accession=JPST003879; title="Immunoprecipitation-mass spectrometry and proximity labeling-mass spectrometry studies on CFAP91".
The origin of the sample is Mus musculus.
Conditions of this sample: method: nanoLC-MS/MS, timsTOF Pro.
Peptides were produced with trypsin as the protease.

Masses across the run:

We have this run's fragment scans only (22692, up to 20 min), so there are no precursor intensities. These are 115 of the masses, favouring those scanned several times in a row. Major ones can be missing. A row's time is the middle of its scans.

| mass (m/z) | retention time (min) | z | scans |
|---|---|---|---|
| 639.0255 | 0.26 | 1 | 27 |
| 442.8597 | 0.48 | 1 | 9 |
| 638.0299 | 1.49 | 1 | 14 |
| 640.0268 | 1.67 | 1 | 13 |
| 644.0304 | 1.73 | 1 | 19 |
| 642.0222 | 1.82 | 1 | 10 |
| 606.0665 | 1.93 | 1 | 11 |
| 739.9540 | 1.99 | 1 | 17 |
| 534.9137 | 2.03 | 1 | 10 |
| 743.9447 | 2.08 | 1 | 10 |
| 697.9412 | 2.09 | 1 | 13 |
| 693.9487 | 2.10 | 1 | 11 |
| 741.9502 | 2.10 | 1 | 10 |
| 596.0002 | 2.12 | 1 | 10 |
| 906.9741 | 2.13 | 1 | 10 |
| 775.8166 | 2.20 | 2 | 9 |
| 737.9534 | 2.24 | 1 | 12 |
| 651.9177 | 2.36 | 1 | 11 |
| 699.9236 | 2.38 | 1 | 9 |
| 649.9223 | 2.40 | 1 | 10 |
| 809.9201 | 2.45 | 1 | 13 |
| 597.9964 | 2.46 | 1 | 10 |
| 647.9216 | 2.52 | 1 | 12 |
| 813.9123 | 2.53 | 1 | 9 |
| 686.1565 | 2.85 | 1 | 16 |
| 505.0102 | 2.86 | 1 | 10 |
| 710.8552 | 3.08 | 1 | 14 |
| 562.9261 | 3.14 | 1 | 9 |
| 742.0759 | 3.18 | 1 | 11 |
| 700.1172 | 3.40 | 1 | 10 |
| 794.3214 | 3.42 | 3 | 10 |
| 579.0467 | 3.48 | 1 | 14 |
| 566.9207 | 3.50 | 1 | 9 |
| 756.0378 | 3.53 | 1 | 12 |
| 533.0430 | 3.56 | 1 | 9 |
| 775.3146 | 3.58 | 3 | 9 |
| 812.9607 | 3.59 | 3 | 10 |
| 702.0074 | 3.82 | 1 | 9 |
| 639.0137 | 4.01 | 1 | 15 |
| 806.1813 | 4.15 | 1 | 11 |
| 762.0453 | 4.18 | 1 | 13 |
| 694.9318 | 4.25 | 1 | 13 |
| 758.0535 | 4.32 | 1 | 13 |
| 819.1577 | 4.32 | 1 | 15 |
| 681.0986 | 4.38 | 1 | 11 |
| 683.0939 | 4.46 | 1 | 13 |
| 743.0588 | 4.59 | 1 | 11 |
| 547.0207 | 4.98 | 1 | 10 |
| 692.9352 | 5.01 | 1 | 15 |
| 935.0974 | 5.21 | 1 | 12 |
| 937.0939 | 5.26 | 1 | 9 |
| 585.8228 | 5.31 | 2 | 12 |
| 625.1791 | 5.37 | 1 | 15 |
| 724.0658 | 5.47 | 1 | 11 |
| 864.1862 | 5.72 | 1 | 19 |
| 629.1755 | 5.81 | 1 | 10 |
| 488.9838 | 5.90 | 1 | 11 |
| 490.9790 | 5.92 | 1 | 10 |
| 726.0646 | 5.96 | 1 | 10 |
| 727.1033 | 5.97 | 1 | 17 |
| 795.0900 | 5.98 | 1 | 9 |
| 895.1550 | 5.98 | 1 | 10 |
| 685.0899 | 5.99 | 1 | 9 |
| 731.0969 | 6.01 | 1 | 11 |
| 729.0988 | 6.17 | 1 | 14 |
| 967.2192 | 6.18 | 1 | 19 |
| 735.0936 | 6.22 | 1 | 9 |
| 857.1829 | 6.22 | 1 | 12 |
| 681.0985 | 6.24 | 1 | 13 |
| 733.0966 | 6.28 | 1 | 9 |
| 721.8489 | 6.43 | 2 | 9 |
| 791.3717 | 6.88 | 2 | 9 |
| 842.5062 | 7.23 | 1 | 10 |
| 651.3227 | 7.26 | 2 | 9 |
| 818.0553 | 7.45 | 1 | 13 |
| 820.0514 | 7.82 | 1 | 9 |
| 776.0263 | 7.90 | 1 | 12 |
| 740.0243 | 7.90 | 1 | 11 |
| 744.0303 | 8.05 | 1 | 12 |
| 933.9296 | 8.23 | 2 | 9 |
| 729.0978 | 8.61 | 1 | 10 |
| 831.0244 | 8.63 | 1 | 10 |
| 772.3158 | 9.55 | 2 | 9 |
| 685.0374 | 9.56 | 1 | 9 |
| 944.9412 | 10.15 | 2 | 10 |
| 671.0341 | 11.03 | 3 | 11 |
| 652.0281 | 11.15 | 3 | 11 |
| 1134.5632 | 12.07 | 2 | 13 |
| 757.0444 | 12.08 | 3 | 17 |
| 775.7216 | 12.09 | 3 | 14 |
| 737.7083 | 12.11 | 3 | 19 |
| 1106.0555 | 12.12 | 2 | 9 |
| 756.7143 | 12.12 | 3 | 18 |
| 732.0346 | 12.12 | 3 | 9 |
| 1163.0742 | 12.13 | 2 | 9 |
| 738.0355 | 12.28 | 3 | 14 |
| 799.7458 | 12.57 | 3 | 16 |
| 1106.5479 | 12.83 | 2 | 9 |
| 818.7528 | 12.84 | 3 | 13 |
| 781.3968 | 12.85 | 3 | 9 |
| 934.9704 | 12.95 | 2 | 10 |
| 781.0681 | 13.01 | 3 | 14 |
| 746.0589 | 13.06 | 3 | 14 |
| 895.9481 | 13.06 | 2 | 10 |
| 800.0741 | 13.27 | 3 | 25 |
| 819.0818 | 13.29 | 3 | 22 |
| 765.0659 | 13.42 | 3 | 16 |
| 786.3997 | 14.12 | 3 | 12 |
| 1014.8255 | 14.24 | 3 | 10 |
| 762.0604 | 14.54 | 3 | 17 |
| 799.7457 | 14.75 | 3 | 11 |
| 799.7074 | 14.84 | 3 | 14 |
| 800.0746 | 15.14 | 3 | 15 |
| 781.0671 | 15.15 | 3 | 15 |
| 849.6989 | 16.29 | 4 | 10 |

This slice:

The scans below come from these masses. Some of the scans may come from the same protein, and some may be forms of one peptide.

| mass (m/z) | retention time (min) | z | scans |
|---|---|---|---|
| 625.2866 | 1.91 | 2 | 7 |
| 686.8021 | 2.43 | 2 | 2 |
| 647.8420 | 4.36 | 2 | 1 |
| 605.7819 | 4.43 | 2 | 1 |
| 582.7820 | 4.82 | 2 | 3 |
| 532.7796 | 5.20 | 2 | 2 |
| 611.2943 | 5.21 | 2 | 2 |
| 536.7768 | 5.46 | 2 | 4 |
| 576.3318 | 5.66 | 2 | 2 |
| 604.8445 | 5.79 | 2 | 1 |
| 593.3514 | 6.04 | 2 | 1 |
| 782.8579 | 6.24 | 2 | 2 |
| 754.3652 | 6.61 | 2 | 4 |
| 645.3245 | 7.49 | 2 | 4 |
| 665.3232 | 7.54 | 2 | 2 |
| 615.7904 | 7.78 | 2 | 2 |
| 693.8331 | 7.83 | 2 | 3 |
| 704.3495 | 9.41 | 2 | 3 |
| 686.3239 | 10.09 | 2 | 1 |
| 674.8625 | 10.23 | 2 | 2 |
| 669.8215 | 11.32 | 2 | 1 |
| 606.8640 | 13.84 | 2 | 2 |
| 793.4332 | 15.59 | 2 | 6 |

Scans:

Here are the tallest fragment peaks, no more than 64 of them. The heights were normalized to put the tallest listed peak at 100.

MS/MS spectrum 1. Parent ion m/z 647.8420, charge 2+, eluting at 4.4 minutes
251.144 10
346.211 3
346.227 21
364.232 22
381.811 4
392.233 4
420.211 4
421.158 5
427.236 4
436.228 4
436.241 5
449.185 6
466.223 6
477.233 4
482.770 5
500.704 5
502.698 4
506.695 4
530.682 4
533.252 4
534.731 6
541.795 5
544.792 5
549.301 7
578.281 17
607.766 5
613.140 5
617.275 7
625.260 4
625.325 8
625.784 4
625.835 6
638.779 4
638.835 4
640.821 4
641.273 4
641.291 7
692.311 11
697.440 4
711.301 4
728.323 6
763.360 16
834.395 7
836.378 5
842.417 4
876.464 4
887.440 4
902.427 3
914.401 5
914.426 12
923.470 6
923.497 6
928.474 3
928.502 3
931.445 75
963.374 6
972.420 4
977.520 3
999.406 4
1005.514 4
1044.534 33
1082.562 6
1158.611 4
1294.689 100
Peak labels: b3-H2O at 346.227, b3 at 364.232, y3 at 420.211, y9++ at 466.223, y4 at 477.233, y5 at 578.281, precursor-H2O++ at 638.835, y6 at 692.311, y7 at 763.360, y8 at 834.395, y9-NH3 at 914.426, y9 at 931.445, y10 at 1044.534
Top candidate: HLIPAANTGE[+57.0215]SK, probability 70%

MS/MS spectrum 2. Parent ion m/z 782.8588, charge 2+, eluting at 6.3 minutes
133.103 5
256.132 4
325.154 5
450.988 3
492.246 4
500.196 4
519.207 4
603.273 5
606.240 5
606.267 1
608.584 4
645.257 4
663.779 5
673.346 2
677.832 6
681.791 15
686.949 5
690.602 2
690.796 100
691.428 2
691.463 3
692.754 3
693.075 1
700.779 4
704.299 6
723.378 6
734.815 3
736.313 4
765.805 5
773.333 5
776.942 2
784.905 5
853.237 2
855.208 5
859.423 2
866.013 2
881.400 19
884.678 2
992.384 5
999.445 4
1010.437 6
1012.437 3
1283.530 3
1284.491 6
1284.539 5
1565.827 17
Peak labels: int PGTDE at 500.196, int EPYE at 519.207, y6-H2O at 603.273, y13-H2O++ at 681.791, y13++ at 690.796, y8 at 881.400, y9 at 1010.437, y12 at 1283.530
Top candidate: ALPGTDEPYESSGNK, probability 90%

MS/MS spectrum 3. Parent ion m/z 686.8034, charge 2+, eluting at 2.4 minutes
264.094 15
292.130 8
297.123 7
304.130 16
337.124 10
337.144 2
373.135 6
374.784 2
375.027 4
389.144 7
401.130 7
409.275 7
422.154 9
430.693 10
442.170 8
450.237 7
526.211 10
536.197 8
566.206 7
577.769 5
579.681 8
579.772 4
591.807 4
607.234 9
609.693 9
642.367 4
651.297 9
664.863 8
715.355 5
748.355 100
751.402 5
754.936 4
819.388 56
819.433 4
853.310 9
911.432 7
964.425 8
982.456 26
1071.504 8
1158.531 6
Peak labels: b4-H2O at 373.135, y4 at 450.237, b5-H2O at 536.197, b6-H2O at 607.234, y6 at 651.297, y7 at 748.355, y8 at 819.388, y9 at 982.456
Top candidate: ESSSYAPSNSTSR, probability 90%

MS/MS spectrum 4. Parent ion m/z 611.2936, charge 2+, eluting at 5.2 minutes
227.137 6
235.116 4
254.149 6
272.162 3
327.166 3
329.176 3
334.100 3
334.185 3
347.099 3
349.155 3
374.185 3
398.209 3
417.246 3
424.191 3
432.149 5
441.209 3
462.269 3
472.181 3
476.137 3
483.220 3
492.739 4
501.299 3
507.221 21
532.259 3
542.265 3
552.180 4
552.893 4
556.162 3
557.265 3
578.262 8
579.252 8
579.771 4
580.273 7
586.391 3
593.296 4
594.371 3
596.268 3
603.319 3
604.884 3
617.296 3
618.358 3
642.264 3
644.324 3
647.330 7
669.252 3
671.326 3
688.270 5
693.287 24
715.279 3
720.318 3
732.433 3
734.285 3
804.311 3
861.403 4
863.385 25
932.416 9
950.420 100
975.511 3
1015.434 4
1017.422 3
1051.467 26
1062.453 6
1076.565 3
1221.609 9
Peak labels: b2-H2O at 254.149, b2 at 272.162, y3-H2O at 329.176, int DAC[+57.0215] at 347.099, b4-H2O at 398.209, y4 at 507.221, y5 at 578.262, b6 at 644.324, y6 at 693.287, y8 at 863.385, y9-H2O at 932.416, y9 at 950.420, y10 at 1051.467
Top candidate: [+57.0215]-LTSGIDAC[+57.0215]EAK, probability 85%

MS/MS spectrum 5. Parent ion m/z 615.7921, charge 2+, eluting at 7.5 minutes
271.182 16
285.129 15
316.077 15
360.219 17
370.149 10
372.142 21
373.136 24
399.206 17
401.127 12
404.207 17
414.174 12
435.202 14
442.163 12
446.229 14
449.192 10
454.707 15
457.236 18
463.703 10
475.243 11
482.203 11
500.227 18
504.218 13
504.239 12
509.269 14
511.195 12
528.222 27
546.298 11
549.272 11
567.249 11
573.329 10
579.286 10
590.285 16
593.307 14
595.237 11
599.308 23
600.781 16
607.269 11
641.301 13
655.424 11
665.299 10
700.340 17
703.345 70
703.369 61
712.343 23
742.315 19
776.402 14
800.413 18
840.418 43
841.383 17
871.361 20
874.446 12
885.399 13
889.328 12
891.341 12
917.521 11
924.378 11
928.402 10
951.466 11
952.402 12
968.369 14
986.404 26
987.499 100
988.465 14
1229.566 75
Peak labels: y3 at 360.219, b6-NH3++ at 370.149, y4-H2O at 457.236, y4 at 475.243, a4 at 500.227, b4-NH3 at 511.195, b4 at 528.222, y9-H2O++ at 549.272, y5 at 590.285, precursor-NH3++ at 607.269, b5 at 641.301, y6 at 703.369, y7 at 840.418, b7 at 871.361, b8-NH3 at 968.369, y8 at 987.499
Top candidate: DQFHLDDNVK, probability 99%

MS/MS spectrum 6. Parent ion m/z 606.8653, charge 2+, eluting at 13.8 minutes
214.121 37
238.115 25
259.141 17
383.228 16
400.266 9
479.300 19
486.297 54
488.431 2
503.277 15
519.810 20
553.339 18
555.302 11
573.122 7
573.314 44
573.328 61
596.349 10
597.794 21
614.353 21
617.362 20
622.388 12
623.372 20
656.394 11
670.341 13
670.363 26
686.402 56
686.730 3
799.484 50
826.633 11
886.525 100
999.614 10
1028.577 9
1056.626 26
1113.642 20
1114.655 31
Peak labels: b3 at 214.121, y4 at 486.297, y10-H2O++ at 519.810, y5 at 573.328, b7-H2O at 622.388, y6 at 686.402, y7 at 799.484, y8 at 886.525, y9 at 999.614, y10 at 1056.626, y11 at 1113.642
Top candidate: VGGLSLLSPELK, probability 99%

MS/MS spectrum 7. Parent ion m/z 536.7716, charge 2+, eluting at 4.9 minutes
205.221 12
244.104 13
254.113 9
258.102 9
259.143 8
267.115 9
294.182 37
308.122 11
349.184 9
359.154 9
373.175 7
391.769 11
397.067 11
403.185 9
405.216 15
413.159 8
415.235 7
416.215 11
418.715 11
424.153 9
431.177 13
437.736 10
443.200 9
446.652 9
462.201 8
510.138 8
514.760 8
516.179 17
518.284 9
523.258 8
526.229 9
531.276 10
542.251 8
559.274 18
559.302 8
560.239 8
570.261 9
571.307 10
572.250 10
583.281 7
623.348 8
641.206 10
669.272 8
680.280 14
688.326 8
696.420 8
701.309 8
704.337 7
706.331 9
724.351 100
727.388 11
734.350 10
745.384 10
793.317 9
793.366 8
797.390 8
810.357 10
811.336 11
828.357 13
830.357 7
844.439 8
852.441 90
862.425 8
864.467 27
Peak labels: no assignments
Top candidate: unknown

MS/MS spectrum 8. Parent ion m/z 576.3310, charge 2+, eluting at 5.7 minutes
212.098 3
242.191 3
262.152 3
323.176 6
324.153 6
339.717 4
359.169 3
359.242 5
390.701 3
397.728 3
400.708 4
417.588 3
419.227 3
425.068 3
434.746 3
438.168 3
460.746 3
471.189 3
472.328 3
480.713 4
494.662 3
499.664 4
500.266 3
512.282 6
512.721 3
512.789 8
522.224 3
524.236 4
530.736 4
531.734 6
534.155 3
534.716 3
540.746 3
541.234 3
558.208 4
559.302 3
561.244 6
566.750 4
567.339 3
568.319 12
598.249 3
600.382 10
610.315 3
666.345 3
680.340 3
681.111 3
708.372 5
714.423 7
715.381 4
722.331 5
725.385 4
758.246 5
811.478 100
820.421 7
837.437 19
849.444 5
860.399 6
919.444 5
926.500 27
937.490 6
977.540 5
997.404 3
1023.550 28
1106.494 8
Peak labels: b3-H2O at 323.176, b3-NH3 at 324.153, y3 at 359.242, y7-NH3++ at 397.728, y4 at 472.328, y9++ at 512.282, y5 at 600.382, b6 at 680.340, y6 at 714.423, y7 at 811.478, y8 at 926.500, b9 at 977.540, y9 at 1023.550
Top candidate: KPDPNQLALR, probability 99%

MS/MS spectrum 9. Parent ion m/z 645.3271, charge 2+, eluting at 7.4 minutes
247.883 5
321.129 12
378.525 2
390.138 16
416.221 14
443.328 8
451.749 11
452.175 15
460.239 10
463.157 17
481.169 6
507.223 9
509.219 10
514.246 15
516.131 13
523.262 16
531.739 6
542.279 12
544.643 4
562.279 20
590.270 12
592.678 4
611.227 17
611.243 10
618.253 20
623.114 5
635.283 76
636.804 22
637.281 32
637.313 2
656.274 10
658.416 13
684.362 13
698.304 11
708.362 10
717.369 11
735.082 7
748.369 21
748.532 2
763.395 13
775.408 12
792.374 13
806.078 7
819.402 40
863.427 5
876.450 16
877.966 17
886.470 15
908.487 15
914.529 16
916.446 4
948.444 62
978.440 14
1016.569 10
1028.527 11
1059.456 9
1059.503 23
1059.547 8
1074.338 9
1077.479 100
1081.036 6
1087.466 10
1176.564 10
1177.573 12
Peak labels: y4 at 507.223, b5 at 542.279, y5-NH3 at 618.253, y5 at 635.283, precursor-NH3++ at 636.804, y6 at 748.369, y7 at 819.402, y8 at 948.444, y9 at 1077.479, y10 at 1176.564, y10 isotope at 1177.573
Top candidate: LVEEAIQC[+57.0215]AEK, probability 99%

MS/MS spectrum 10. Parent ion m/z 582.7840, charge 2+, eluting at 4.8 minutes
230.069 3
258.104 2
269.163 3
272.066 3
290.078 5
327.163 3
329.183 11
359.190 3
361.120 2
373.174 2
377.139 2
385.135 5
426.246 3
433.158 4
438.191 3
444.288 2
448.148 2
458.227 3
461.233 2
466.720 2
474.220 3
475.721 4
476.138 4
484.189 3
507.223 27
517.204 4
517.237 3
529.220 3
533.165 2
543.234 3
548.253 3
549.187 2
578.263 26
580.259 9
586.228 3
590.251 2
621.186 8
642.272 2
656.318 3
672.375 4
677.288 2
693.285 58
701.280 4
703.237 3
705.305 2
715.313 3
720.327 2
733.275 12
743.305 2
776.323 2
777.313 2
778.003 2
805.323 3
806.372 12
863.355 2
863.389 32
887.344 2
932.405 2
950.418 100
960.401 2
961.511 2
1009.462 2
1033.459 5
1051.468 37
Compared with scan 4, the neutral mass is about 57.02 Da lighter. Recurring here: scan 4's y4, y5, y6, y8, y9 and y10.
Peak labels: int C[+57.0215]E at 290.078, y3-H2O at 329.183, b4 at 359.190, int AC[+57.0215]E at 361.120, y9-H2O++ at 466.720, y9++ at 475.721, y4 at 507.223, y10-H2O++ at 517.237, y5 at 578.263, y6 at 693.285, y7 at 806.372, y8 at 863.389, y9-H2O at 932.405, y9 at 950.418, y10-H2O at 1033.459, y10 at 1051.468
Top candidate: LTSGIDAC[+57.0215]EAK, probability 99%

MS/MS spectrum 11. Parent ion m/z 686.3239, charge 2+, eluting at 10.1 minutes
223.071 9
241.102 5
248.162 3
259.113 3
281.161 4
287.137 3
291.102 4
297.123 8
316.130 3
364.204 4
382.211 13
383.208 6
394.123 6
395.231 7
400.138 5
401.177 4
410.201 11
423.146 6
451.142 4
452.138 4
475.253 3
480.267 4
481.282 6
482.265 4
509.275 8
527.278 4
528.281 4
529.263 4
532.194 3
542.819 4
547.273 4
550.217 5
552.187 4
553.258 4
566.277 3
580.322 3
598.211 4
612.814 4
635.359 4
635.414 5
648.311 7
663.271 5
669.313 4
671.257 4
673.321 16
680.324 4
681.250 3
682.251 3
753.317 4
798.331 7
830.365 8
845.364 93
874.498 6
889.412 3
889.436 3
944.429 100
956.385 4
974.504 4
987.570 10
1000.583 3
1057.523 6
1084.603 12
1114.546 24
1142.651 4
Peak labels: y2 at 248.162, a3 at 287.137, b3-H2O at 297.123, int DYD at 394.123, y3 at 395.231, b4-H2O at 410.201, b5-H2O at 509.275, b5 at 527.278, y9++ at 529.263, y5 at 673.321, y7 at 845.364, y8 at 944.429, y9 at 1057.523, y10 at 1114.546
Top candidate: EQGIVGDYDFTK, probability 99%

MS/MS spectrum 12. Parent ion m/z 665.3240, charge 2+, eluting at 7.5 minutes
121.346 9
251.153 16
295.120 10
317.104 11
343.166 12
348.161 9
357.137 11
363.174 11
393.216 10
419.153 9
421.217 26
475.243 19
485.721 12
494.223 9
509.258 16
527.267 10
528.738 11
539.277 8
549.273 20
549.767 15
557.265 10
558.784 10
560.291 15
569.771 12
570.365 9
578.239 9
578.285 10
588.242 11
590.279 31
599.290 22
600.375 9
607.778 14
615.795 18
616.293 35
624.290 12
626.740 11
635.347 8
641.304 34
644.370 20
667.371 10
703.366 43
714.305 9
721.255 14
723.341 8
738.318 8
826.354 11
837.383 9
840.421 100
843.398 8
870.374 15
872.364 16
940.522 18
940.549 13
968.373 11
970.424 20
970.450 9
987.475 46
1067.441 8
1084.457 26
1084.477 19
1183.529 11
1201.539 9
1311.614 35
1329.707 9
Relative to scan 5, this peptide measures about 99.06 Da heavier. Shared peaks include scan 5's y4, y5, y6 and y7. Moved by the same mass: scan 5's b7 to 970.424 (b8 here).
Peak labels: b3 at 343.166, y4 at 475.243, b8++ at 485.721, y9-H2O++ at 549.273, y9-NH3++ at 549.767, y5 at 590.279, y10++ at 615.795, y6 at 703.366, b6-NH3 at 723.341, b7-H2O at 837.383, y7 at 840.421, b8 at 970.424, y8-NH3 at 970.450, y8 at 987.475, b9-NH3 at 1067.441, b9 at 1084.477, b10 at 1183.529
Top candidate: VDQFHLDDNVK, probability 99%

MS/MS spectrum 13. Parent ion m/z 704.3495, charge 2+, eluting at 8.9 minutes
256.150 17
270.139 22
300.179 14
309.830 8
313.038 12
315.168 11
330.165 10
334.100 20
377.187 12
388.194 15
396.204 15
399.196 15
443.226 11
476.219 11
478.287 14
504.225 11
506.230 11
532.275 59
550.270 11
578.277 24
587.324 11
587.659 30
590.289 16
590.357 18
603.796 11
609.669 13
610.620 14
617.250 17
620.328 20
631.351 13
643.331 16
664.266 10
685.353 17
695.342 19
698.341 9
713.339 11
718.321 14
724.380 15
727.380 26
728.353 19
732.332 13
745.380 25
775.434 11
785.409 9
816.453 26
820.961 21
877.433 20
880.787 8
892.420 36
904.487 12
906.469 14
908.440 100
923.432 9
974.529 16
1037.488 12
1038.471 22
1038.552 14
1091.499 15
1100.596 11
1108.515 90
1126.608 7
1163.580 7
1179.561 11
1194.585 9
Peak labels: y2-H2O at 315.168, y3-H2O at 443.226, y4 at 532.275, y5 at 631.351, precursor-H2O++ at 695.342, y6-H2O at 727.380, y6-NH3 at 728.353, y6 at 745.380, y7 at 908.440, y8 at 1037.488, y9-NH3 at 1091.499, y9 at 1108.515
Top candidate: IWAEYNVAQE[+57.0215]K, probability 70%

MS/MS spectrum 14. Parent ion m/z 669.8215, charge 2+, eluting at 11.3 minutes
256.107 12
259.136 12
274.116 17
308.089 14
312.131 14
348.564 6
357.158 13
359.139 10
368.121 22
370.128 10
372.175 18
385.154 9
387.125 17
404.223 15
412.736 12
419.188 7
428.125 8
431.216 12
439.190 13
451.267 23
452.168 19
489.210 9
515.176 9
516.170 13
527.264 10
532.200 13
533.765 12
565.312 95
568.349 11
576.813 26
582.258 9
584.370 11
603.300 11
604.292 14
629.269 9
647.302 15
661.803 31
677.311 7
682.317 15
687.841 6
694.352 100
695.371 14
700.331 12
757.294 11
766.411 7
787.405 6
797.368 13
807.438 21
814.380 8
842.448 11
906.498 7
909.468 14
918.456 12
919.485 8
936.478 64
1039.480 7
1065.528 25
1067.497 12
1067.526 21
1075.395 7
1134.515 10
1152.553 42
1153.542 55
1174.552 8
Peak labels: b2-H2O at 256.107, b2 at 274.116, int EEI at 372.175, b3-H2O at 385.154, y6++ at 404.223, y3 at 451.267, b4 at 532.200, y4 at 565.312, y5 at 694.352, y6 at 807.438, y7-H2O at 918.456, y7 at 936.478, y8 at 1065.528, y9 at 1152.553
Top candidate: WSEEIENLYR, probability 99%

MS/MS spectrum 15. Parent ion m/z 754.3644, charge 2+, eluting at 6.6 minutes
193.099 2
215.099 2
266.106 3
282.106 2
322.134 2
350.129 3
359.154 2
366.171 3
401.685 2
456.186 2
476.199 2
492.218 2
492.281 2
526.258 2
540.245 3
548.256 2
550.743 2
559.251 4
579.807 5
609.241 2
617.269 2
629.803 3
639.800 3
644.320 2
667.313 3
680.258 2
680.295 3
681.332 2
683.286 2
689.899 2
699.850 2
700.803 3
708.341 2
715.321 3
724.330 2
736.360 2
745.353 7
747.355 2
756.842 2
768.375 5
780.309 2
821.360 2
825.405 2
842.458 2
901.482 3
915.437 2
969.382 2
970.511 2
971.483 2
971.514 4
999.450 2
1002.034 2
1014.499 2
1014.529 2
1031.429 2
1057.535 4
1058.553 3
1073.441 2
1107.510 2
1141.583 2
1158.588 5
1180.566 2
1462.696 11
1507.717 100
Peak labels: a1 at 193.099, a2 at 322.134, b2 at 350.129, y4 at 492.281, b10-NH3++ at 550.743, b10++ at 559.251, y11++ at 579.807, b5 at 609.241, y12++ at 644.320, precursor-H2O++ at 745.353, b7 at 780.309, y7 at 842.458, y9 at 970.511, y10 at 1057.535, y11-NH3 at 1141.583, y11 at 1158.588, precursor at 1507.717
Top candidate: [+57.0215]-YETSAGNHVTFPK, probability 85%

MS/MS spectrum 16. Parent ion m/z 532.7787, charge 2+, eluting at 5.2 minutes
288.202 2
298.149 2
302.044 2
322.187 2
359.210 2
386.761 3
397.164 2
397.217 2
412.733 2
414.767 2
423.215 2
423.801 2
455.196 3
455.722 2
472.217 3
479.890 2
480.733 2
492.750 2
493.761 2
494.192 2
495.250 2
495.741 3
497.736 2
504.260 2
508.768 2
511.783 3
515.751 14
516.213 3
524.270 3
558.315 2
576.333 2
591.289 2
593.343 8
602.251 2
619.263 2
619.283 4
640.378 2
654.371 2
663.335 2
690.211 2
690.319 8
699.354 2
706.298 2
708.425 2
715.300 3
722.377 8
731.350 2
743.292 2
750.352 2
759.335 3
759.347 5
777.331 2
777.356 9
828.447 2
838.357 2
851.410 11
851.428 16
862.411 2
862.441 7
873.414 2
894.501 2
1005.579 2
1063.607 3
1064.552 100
Peak labels: y2 at 288.202, b3-NH3 at 455.196, b3 at 472.217, precursor-NH3++ at 524.270, a4 at 591.289, y5 at 593.343, b4-NH3 at 602.251, b4 at 619.283, b5 at 690.319, y6 at 722.377, b6-H2O at 759.347, b6 at 777.356, y7 at 851.428, b7-NH3 at 873.414, precursor at 1064.552
Top candidate: [+57.0215]-REEFASIR, probability 85%

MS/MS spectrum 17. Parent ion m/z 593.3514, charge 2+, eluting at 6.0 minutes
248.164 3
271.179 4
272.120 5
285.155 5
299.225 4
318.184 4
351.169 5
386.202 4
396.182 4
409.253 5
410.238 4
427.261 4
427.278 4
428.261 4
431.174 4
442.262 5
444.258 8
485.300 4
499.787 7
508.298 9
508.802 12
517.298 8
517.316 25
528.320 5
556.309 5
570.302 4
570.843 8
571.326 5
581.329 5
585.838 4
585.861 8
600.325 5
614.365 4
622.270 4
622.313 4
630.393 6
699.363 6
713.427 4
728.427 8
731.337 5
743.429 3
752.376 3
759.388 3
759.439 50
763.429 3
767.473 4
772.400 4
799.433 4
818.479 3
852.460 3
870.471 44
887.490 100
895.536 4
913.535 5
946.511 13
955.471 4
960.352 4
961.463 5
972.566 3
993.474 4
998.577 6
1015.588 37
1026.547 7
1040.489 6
Peak labels: y2-NH3 at 271.179, int KQE at 386.202, b3-H2O at 409.253, b3-NH3 at 410.238, b3 at 427.261, y7++ at 444.258, y8-NH3++ at 499.787, y8++ at 508.298, y4 at 517.316, b4 at 556.309, y5 at 630.393, y6 at 759.439, y7-NH3 at 870.471, y7 at 887.490, y8-NH3 at 998.577, y8 at 1015.588
Top candidate: [+57.0215]-IKQEITQLR, probability 80%

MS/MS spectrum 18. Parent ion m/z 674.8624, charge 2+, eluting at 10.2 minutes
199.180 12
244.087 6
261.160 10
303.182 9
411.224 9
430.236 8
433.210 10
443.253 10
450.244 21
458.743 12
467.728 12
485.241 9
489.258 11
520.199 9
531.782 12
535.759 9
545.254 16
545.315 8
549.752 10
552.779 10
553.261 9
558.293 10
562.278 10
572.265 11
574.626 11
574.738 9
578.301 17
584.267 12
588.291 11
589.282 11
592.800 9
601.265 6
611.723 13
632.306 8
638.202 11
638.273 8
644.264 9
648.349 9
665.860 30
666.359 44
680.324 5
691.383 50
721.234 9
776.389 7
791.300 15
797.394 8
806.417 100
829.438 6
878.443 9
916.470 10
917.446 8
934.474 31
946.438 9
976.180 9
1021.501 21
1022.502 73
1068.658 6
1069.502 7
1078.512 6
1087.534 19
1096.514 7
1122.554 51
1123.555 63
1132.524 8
Peak labels: a2 at 199.180, y2 at 303.182, y3 at 450.244, y7-H2O++ at 458.743, y9-H2O++ at 552.779, y9-NH3++ at 553.261, y4 at 578.301, precursor-H2O++ at 665.860, precursor-NH3++ at 666.359, y5 at 691.383, y6 at 806.417, y7-H2O at 916.470, y7-NH3 at 917.446, y7 at 934.474, y8 at 1021.501, y9 at 1122.554, y9 isotope at 1123.555
Top candidate: LLTSQDLQFQR, probability 99%

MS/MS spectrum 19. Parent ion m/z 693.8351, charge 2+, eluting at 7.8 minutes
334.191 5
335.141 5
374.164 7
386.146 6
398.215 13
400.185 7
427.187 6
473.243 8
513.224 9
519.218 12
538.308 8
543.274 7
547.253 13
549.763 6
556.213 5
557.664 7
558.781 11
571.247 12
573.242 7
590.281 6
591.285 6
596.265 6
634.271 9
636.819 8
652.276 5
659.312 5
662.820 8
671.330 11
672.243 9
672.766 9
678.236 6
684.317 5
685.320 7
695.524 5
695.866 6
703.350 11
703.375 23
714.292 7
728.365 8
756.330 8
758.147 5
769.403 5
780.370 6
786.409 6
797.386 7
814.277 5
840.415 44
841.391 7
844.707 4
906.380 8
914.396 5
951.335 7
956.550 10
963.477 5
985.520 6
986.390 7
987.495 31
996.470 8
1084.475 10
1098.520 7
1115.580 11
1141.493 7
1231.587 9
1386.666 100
Relative to scan 12, the neutral mass is about 57.02 Da heavier. The peaks in common include that scan's y5, y6, y7 and y8. Moved by the same mass: scan 12's b3 to 400.185, b9 to 1141.493.
Peak labels: b3 at 400.185, b4 at 547.253, y9-NH3++ at 549.763, b9++ at 571.247, y5-NH3 at 573.242, y5 at 590.281, b5 at 684.317, precursor-NH3++ at 685.320, y6 at 703.350, a6 at 769.403, b6-NH3 at 780.370, b6 at 797.386, y7 at 840.415, y8 at 987.495, y9-NH3 at 1098.520, b9 at 1141.493, precursor at 1386.666
Top candidate: [+57.0215]-VDQFHLDDNVK, probability 65%

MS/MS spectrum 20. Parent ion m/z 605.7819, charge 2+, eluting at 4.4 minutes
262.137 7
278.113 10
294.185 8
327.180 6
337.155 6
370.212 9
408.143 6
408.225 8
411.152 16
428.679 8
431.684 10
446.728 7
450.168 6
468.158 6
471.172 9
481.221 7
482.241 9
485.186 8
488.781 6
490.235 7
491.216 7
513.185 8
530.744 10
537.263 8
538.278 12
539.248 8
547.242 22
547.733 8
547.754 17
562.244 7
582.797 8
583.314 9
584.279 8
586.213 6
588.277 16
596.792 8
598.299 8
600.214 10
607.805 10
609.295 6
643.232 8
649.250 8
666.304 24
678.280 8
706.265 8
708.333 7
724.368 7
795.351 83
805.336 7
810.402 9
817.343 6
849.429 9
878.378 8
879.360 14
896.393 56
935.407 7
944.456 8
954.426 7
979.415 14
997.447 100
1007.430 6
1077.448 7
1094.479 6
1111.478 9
Peak labels: y2 at 294.185, y3 at 408.225, y4 at 537.263, y9-H2O++ at 547.242, y9-NH3++ at 547.733, y5 at 666.304, y6 at 795.351, y7-H2O at 878.378, y7-NH3 at 879.360, y7 at 896.393, y8 at 997.447, y9-NH3 at 1094.479, y9 at 1111.478
Top candidate: VNTTEEENFK, probability 99%

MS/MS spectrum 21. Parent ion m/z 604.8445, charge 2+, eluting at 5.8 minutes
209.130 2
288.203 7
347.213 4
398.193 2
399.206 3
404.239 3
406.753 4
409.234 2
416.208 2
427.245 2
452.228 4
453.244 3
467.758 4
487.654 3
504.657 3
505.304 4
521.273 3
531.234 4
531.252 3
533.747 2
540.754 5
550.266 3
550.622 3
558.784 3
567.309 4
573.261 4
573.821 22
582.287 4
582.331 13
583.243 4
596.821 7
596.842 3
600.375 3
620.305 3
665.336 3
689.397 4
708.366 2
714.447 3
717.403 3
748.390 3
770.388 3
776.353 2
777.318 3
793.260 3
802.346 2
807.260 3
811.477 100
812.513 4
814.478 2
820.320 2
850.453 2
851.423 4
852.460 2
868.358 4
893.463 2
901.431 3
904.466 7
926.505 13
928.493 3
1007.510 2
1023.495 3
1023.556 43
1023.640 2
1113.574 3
Against scan 8, the neutral mass is about 57.03 Da heavier. Recurring here: scan 8's y7, y8 and y9.
Peak labels: y2 at 288.203, int PNQL at 453.244, y7 at 811.477, y8 at 926.505, y9 at 1023.556
Top candidate: [+57.0215]-KPDPNQLALR, probability 80% / K[+57.0215]PDPNQLALR, probability 10%
The peaks do not settle the modification site.

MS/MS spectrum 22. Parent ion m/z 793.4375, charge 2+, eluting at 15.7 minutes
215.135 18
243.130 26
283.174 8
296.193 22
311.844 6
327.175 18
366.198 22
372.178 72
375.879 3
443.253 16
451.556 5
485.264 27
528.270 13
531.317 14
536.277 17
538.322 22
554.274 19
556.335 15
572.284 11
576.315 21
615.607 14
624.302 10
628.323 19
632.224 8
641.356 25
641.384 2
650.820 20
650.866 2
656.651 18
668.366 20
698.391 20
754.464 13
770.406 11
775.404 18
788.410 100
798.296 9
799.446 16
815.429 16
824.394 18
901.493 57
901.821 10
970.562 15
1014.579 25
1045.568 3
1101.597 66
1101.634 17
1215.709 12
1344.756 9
Peak labels: a2 at 215.135, b2 at 243.130, b3 at 372.178, b4 at 485.264, y5 at 531.317, b5-H2O at 554.274, b5 at 572.284, y6-H2O at 641.356, y7-H2O at 770.406, y7 at 788.410, y8 at 901.493, y9 at 1014.579, y10 at 1101.597
Top candidate: ELELSLIEQGVIDK, probability 99%

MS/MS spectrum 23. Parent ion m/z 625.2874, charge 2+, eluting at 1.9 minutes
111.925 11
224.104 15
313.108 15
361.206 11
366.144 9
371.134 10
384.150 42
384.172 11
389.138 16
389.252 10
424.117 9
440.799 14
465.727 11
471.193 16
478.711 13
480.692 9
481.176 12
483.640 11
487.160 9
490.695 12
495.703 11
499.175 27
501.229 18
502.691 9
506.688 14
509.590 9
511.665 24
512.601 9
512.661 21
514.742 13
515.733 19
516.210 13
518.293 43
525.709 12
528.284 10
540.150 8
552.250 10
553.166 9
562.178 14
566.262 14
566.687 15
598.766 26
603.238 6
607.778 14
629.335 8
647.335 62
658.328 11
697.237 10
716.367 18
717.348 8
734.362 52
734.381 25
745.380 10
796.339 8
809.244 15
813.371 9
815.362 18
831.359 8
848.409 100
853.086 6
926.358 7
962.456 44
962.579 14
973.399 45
Peak labels: b4-H2O at 384.150, y3 at 389.252, b5-NH3 at 499.175, b5 at 516.210, y4 at 518.293, y10-NH3++ at 552.250, b6 at 603.238, y5 at 647.335, y6-H2O at 716.367, y6-NH3 at 717.348, y6 at 734.362, y7 at 848.409, y8 at 962.456
Top candidate: EGTNNSEETLR, probability 99%

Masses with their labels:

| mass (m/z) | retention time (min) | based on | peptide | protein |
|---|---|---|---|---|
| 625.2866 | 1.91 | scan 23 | EGTNNSEETLR | Stk31 |
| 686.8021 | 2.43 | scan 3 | ESSSYAPSNSTSR | Setx |
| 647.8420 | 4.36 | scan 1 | HLIPAANTGE[+57.0215]SK (uncertain) | Ywhae, if the peptide is right |
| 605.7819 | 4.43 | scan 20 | VNTTEEENFK | Setx |
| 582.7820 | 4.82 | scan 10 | LTSGIDAC[+57.0215]EAK | Stk31 |
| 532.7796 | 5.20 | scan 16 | [+57.0215]-REEFASIR | Stk31 |
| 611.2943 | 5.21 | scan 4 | [+57.0215]-LTSGIDAC[+57.0215]EAK | Stk31 |
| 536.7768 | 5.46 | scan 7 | not assigned | - |
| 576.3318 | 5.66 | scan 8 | KPDPNQLALR | Stk31 |
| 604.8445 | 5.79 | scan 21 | [+57.0215]-KPDPNQLALR (site uncertain) | Stk31 |
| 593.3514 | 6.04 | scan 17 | [+57.0215]-IKQEITQLR (uncertain) | Stk31, if the peptide is right |
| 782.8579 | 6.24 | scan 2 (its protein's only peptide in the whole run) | ALPGTDEPYESSGNK | Ift88 (rests on one peptide) |
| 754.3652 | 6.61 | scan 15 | [+57.0215]-YETSAGNHVTFPK | Stk31 |
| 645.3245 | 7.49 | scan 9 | LVEEAIQC[+57.0215]AEK | Echs1 |
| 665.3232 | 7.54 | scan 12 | VDQFHLDDNVK | Stk31 |
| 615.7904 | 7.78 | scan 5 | DQFHLDDNVK | Stk31 |
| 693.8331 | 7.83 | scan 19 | [+57.0215]-VDQFHLDDNVK (uncertain) | Stk31, if the peptide is right |
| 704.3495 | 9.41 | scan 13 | IWAEYNVAQE[+57.0215]K (uncertain) | Stk31, if the peptide is right |
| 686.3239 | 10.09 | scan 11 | EQGIVGDYDFTK | Stk31 |
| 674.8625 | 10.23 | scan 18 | LLTSQDLQFQR | Setx |
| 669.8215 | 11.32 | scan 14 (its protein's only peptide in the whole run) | WSEEIENLYR | Meig1 (rests on one peptide) |
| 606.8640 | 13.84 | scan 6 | VGGLSLLSPELK | Stk31 |
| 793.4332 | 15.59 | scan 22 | ELELSLIEQGVIDK | Stk31 |

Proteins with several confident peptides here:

- Scans 3, 18 and 20: 3 peptides of Probable helicase senataxin (Setx, A2AKX3). These scans cover residues 659-668, 714-726 and 1330-1340 of its 2646 residues.
- Scans 4, 5, 6, 8, 10, 11, 12, 15, 16, 21, 22 and 23: 10 peptides of Serine/threonine-protein kinase 31 (Stk31, Q99MW1). These scans cover residues 214-234, 269-281, 487-497, 507-514, 566-579, 867-878, 890-901 and 939-949 of its 1018 residues. Scans 13, 17 and 19 may belong here too.